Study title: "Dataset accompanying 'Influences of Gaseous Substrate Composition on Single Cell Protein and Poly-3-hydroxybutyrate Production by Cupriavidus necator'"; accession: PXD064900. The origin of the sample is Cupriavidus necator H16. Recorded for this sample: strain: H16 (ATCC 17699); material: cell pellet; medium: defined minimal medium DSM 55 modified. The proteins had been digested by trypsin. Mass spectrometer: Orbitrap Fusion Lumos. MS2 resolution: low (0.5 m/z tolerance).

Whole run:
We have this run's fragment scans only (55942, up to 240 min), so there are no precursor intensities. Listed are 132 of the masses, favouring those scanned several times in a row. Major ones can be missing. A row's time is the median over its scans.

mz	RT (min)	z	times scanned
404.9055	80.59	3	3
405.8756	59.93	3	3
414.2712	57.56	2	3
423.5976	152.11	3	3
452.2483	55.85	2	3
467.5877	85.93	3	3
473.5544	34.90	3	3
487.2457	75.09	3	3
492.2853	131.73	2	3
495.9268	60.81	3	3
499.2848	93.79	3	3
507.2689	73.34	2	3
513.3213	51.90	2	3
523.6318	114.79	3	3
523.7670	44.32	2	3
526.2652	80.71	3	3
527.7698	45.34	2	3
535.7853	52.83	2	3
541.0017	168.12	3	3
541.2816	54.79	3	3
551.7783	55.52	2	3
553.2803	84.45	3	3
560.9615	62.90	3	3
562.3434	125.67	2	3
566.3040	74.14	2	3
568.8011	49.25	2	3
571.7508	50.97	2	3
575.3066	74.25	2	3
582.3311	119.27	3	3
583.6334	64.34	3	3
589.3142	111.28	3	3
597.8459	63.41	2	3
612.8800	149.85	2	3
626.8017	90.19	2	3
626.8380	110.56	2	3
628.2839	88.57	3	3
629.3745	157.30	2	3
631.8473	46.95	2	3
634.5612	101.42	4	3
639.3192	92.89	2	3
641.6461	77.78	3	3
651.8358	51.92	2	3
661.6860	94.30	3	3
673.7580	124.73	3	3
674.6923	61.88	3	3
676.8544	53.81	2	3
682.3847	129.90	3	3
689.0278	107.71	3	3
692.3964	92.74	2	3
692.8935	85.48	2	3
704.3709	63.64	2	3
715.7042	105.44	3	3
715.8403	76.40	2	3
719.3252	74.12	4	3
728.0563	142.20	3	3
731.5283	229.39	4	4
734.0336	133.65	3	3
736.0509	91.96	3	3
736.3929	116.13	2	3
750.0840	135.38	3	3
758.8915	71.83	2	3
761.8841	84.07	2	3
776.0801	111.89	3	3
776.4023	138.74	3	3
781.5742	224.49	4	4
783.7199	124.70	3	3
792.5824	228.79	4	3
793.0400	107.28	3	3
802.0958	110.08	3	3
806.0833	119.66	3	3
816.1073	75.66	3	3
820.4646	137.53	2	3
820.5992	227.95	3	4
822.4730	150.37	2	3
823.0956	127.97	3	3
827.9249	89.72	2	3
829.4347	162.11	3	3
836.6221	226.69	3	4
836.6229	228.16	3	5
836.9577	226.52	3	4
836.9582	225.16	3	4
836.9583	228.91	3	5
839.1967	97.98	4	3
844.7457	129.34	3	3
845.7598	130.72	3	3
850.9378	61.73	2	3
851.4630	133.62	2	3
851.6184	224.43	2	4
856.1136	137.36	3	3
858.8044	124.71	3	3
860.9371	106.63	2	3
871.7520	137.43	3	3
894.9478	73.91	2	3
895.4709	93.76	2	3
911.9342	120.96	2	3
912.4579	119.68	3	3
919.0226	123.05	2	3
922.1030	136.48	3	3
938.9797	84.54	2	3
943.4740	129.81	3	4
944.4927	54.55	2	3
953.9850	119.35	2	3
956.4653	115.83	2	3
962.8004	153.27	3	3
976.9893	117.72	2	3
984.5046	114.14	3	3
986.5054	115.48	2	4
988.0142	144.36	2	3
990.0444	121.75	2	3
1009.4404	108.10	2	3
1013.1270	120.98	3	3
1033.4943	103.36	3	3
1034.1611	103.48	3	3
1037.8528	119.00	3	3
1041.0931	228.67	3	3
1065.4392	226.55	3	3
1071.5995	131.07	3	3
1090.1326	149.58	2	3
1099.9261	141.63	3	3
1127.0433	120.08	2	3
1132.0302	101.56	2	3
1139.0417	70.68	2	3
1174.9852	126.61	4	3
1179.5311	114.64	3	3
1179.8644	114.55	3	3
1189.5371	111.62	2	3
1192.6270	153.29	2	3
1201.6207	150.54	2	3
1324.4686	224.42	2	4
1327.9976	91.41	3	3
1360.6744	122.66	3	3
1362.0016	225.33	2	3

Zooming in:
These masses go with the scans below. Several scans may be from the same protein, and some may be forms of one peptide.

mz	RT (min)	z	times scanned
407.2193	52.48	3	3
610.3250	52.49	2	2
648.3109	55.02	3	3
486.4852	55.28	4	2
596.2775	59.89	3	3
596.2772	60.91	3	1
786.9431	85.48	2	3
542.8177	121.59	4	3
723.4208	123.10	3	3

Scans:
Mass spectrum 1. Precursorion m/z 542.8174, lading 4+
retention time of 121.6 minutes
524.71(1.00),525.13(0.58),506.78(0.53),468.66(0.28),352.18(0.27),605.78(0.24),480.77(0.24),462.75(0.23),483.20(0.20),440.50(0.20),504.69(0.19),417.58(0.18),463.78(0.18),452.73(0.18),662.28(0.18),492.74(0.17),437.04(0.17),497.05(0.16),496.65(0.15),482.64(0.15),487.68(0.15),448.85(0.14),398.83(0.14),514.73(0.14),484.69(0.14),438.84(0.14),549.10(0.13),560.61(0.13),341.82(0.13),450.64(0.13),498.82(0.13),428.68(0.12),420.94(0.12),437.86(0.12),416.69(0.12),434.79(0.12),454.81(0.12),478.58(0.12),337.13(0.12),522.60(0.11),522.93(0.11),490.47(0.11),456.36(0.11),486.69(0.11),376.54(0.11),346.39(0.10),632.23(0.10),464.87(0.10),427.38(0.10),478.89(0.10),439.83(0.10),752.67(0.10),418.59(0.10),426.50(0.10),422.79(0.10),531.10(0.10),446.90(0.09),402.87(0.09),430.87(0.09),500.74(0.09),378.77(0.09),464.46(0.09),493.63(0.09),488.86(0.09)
Sequence: AKM[+15.9949]VEGVNILANAVKVTLGPK
Est. probability: 0.90
Explained peaks: b6 632.23

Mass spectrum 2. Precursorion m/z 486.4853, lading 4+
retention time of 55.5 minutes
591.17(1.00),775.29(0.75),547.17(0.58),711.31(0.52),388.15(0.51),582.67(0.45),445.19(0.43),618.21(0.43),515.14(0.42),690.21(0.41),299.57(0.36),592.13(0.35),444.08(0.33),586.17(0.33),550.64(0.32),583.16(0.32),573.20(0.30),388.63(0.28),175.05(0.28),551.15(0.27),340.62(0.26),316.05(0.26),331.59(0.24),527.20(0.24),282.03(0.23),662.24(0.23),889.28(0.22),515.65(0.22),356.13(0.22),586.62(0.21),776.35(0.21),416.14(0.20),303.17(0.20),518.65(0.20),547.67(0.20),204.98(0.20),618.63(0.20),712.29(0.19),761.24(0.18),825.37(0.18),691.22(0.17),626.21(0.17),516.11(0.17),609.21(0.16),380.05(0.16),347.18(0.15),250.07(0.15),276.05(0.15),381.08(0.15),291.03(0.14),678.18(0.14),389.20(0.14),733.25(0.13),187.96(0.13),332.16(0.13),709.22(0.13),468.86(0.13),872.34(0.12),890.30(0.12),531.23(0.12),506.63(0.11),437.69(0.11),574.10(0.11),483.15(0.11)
Sequence: EGMKYVAAGM[+15.9949]NPM[+15.9949]DLKR
Est. probability: 0.99
Explained peaks: y1 175.05; y2 303.17; y3 416.14; y7(2+) or b9-18(2+) 445.19; y8(2+) or b10-18(2+) 518.65; y4 531.23; y9(2+) 547.17; y10(2+) 582.67; b5-18 591.17; b5-18 13C 592.13; b5 609.21; y11(2+) 618.21; y5 678.18; y6 775.29; y6 13C 776.35

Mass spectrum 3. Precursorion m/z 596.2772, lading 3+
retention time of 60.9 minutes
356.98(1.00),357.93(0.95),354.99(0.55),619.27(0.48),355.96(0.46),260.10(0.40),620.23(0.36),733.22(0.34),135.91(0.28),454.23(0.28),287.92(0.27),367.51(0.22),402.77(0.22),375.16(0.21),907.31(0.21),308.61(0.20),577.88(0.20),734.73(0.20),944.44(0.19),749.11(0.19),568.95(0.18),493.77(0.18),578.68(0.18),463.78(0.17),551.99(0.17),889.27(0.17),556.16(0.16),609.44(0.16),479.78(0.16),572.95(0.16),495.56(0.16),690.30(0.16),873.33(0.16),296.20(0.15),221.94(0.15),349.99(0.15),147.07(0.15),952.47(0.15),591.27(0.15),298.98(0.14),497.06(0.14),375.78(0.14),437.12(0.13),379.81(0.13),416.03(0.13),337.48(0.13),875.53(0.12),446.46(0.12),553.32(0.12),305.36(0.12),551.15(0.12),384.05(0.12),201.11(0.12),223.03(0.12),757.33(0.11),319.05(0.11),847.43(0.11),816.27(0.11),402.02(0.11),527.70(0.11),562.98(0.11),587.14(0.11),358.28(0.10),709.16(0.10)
Compared with scan 2, the neutral mass is about 156.10 Da lighter. Moved by the same mass: scan 2's y2 to 147.07 (y1 here), y3 to 260.10 (y2 here), y4 to 375.16 (y3 here), y6 to 619.27 (y5 here).
Sequence: EGMKYVAAGM[+15.9949]NPM[+15.9949]DLK
Est. probability: 0.99
Explained peaks: immonium Y 135.91; y1 147.07; y2 260.10; b6(2+) 354.99; y3 375.16; b9(2+) 454.23; b10(2+) 527.70; y5 619.27; y6 733.22; b9 907.31

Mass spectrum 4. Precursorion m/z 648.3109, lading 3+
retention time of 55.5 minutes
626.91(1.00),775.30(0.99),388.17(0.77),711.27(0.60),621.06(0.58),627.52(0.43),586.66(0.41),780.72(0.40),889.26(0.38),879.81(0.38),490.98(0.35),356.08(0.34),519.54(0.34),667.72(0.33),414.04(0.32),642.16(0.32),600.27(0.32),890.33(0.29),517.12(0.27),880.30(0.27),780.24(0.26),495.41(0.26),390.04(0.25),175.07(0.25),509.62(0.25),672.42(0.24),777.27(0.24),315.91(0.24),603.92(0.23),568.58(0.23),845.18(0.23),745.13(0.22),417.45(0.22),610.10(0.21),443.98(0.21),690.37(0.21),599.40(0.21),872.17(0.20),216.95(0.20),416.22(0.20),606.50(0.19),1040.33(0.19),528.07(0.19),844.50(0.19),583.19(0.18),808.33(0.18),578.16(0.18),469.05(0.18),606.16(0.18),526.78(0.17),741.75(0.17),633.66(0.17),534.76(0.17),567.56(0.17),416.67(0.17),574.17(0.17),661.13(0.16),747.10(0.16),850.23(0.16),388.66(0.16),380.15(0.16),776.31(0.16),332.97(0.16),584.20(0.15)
The same neutral mass as scan 2, in a different charge state and at about the same time. Recurring here: that scan's y1, y3 and y6.
Sequence: EGMKYVAAGM[+15.9949]NPM[+15.9949]DLKR
Est. probability: 0.80
Alternative assignments: EGM[+15.9949]KYVAAGMNPM[+15.9949]DLKR (prob. 0.20)
These differ only in where the modification sits.
Explained peaks (first sequence): y1 175.07; y6(2+) 388.17; y3 416.22; b10(2+) 528.07; y10(2+) 583.19; y15(3+) 586.66; b12(2+) 633.66; parent-18(3+) 642.16; y12(2+) 667.72; y6 775.30; y6 13C 776.31; b8 850.23; y7 889.26

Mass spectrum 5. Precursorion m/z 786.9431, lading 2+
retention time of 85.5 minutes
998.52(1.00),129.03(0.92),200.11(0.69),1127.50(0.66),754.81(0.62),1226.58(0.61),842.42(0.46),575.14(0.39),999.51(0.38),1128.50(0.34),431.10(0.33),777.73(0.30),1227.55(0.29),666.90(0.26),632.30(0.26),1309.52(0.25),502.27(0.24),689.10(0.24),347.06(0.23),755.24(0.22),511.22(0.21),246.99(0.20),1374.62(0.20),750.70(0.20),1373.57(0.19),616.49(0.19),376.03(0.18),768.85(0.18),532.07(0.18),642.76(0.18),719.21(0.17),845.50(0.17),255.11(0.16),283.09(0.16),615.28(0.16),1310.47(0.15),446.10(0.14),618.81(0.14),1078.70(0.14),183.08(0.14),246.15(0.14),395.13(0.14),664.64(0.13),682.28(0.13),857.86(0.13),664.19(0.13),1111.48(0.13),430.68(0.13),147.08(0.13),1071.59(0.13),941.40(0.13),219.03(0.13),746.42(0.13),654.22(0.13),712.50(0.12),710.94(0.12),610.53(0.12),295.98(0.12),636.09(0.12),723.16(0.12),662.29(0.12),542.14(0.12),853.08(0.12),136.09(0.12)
Sequence: AKM[+15.9949]VEGVNILANAVK
Est. probability: 0.99
Explained peaks: y1-18 129.03; y1 147.08; b2-17 183.08; b2 200.11; y2 246.15; b3 347.06; y4 431.10; b4 446.10; y5 502.27; b5 575.14; y6 615.28; b6 632.30; parent-18(2+) 777.73; y8 842.42; y9 or b9-17 941.40; y10 998.52; y10 13C 999.51; b10 1071.59; y11 1127.50; y11 13C 1128.50; y12 1226.58; y12 13C 1227.55; b13-18 1309.52; b13-18 13C 1310.47; y13 1373.57; y13 13C 1374.62

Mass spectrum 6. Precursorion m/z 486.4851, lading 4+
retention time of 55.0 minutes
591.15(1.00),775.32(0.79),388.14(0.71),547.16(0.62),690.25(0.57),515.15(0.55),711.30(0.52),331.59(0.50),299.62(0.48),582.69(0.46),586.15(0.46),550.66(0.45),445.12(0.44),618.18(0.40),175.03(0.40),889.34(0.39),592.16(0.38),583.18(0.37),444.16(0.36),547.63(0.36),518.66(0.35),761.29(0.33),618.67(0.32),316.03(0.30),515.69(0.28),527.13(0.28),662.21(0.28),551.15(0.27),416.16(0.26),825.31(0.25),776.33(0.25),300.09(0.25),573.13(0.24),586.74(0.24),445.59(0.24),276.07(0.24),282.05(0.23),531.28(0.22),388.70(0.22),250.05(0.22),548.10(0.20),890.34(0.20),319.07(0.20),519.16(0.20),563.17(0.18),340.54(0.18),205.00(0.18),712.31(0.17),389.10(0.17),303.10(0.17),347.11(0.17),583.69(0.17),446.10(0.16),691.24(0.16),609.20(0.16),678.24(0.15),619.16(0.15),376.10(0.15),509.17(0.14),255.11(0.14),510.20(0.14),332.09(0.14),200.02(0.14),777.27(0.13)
The same precursor as scan 2. Shared peaks include that scan's y2, y3, y4, y5, y6, y9(2+), y10(2+) and y11(2+).
Sequence: EGMKYVAAGM[+15.9949]NPM[+15.9949]DLKR
Est. probability: 0.99
Explained peaks: y1 175.03; b3-18 300.09; y2 303.10; y3 416.16; y8(2+) 518.66; y4 531.28; y9(2+) 547.16; y10(2+) 582.69; b5 609.20; y11(2+) 618.18; y5 678.24; y6 775.32; y6 13C 776.33; y7 889.34; y7 13C 890.34

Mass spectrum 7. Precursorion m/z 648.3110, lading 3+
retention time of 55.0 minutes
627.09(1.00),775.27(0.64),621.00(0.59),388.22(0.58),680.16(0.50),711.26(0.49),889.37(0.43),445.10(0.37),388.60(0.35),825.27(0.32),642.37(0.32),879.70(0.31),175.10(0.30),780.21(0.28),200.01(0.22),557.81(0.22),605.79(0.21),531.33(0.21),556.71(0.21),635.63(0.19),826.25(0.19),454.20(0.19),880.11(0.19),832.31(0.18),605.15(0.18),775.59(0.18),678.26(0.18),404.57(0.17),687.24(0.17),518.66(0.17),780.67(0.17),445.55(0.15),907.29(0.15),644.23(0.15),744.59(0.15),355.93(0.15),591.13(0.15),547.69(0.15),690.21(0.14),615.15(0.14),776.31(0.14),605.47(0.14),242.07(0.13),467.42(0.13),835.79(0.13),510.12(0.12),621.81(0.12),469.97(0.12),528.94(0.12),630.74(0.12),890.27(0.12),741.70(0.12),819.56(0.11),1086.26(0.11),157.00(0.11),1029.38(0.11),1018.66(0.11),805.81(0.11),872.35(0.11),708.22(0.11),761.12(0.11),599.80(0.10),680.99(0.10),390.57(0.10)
The same neutral mass as scan 6, at another charge and at about the same time. Shared peaks include that scan's y1, y4, y5, y6 and y7.
Sequence: EGMKYVAAGM[+15.9949]NPM[+15.9949]DLKR
Est. probability: 0.99
Explained peaks: y1-18 157.00; y1 175.10; y6(2+) 388.22; y7(2+) or b9-18(2+) 445.10; b9(2+) 454.20; y8(2+) or b10-18(2+) 518.66; y4 531.33; b5-18 591.13; y16(3+) 605.47; parent-18(3+) 642.37; y5 678.26; b6-18 690.21; b6 708.22; y6 775.27; y7-17 872.35; y7 889.37; y7 13C 890.27; b9 or y16(2+) 907.29

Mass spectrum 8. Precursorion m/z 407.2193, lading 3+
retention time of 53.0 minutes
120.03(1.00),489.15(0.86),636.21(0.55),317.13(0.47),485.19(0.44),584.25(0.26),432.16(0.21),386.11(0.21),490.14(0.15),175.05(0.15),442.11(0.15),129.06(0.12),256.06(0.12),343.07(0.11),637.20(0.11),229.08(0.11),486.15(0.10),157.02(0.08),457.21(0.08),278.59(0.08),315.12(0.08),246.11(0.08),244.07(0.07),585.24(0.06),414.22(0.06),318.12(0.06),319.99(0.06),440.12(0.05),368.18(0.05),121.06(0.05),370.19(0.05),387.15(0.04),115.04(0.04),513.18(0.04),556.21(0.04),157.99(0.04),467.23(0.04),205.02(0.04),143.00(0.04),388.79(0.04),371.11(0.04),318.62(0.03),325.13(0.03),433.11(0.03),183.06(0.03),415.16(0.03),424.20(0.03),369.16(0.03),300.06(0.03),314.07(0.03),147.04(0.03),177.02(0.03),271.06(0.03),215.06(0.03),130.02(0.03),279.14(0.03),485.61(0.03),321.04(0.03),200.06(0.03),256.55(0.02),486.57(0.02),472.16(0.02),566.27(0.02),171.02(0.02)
Sequence: AAKDVVFGDAAR
Est. probability: 0.99
Explained peaks: a2 115.04; immonium F 120.03; b2 143.00; y1-18 157.02; y1 175.05; y2-17 229.08; y2 246.11; b3 271.06; y3 317.13; y6(2+) 318.62; b4 386.11; b4 13C 387.15; y4 432.16; y4 13C 433.11; b5 485.19; y5 489.15; y5 13C 490.14; b6 584.25; b6 13C 585.24; y6 636.21; y6 13C 637.20

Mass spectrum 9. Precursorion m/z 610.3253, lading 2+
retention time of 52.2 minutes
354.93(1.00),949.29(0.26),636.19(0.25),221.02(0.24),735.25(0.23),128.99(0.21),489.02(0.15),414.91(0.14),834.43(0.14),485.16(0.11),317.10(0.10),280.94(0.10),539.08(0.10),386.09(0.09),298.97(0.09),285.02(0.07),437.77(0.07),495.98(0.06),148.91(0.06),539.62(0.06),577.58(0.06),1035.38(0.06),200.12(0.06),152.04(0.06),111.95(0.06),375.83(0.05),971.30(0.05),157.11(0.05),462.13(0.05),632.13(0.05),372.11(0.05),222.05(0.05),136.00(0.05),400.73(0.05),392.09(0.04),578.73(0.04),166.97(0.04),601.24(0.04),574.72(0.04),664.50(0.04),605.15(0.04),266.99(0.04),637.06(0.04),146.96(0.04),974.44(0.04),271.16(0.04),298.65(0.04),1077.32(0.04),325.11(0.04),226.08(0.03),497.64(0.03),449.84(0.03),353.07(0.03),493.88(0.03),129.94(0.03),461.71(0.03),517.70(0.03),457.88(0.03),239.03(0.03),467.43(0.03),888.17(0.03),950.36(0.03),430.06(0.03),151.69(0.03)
The same neutral mass as scan 8, at another charge. Recurring here: that scan's b3, b4, b5, y3, y5 and y6.
Sequence: AAKDVVFGDAAR
Est. probability: 0.99
Explained peaks: b3 271.16; y3-18 298.97; y3 317.10; b4 386.09; b5 485.16; y5 489.02; y10(2+) 539.08; y11(2+) 574.72; parent-18(2+) 601.24; y6 636.19; y6 13C 637.06; y7 735.25; y8 834.43; y9 949.29; y9 13C 950.36; b10 974.44

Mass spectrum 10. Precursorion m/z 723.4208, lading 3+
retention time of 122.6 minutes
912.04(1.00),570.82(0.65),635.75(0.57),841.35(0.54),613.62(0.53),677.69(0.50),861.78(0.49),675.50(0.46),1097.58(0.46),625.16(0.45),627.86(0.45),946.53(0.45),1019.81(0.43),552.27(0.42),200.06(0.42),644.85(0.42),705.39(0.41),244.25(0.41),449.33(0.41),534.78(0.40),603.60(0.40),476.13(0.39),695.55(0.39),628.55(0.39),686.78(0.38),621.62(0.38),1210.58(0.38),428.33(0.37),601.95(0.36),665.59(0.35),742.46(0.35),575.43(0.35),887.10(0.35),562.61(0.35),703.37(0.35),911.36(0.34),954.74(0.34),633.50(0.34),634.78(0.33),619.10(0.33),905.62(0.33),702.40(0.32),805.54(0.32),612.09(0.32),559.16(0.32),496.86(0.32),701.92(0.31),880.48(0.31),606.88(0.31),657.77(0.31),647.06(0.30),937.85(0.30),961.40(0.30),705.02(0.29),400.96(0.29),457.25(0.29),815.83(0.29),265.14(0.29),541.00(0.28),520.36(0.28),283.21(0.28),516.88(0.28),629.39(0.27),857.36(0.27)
Against scan 5, this peptide measures about 595.37 Da heavier. Recurring here: that scan's b2. Shifted by that mass: that scan's y1 to 742.46 (y7 here), y2 to 841.35 (y8 here), y5 to 1097.58 (y11 here), y6 to 1210.58 (y12 here).
Sequence: AKM[+15.9949]VEGVNILANAVKVTLGPK
Est. probability: 0.99
Explained peaks: b2 200.06; y2 244.25; y3-18 283.21; y9(2+) 457.25; b14-18(2+) 705.02; y7 742.46; y8 841.35; y17(2+) 861.78; y18(2+) 912.04; y11 1097.58; y12 1210.58

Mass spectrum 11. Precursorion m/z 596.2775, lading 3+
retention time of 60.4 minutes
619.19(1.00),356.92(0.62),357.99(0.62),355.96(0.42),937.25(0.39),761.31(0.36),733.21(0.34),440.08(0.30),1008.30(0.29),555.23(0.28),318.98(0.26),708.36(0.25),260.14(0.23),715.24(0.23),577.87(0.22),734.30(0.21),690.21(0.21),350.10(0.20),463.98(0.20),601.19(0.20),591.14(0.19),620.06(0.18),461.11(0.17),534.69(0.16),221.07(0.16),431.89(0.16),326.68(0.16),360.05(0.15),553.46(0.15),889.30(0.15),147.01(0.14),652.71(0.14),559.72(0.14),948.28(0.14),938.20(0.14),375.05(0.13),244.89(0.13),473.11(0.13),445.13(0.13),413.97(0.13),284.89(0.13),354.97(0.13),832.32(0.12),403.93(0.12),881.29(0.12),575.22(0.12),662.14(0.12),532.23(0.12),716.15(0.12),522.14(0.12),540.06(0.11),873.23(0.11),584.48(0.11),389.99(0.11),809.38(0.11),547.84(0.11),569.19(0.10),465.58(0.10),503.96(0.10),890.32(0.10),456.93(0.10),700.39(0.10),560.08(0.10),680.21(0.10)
The same precursor as scan 3. The peaks in common include that scan's y1, y2, y3, y5 and y6.
Sequence: EGMKYVAAGM[+15.9949]NPM[+15.9949]DLK
Est. probability: 0.99
Explained peaks: y1 147.01; y2 260.14; y3 375.05; b9-18(2+) 445.13; y4 522.14; y10(2+) 540.06; b5-18 591.14; y5-18 601.19; y5 619.19; y5 13C 620.06; a6 680.21; b6-18 690.21; y6-18 715.24; y6-18 13C 716.15; y6 733.21; y6 13C 734.30; b7-18 761.31; b8-18 832.32; b9-18 889.30; b9-18 13C 890.32; y8 937.25; y8 13C 938.20; y9 1008.30

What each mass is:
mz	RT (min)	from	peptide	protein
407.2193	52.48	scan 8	AAKDVVFGDAAR	groEL
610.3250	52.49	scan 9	AAKDVVFGDAAR	groEL
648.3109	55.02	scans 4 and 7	EGMKYVAAGM[+15.9949]NPM[+15.9949]DLKR	a variant or close relative of groEL
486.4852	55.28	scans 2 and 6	EGMKYVAAGM[+15.9949]NPM[+15.9949]DLKR	a variant or close relative of groEL
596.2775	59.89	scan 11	EGMKYVAAGM[+15.9949]NPM[+15.9949]DLK	a variant or close relative of groEL
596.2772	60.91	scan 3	EGMKYVAAGM[+15.9949]NPM[+15.9949]DLK	a variant or close relative of groEL
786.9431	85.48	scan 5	AKM[+15.9949]VEGVNILANAVK	groEL
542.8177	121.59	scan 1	AKM[+15.9949]VEGVNILANAVKVTLGPK	groEL
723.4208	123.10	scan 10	AKM[+15.9949]VEGVNILANAVKVTLGPK	groEL

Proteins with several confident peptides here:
- Scans 1, 2, 3, 4, 5, 6, 7, 8, 9, 10 and 11: 5 peptides of Chaperonin GroEL (groEL, Q0KDR7) or of its close relatives.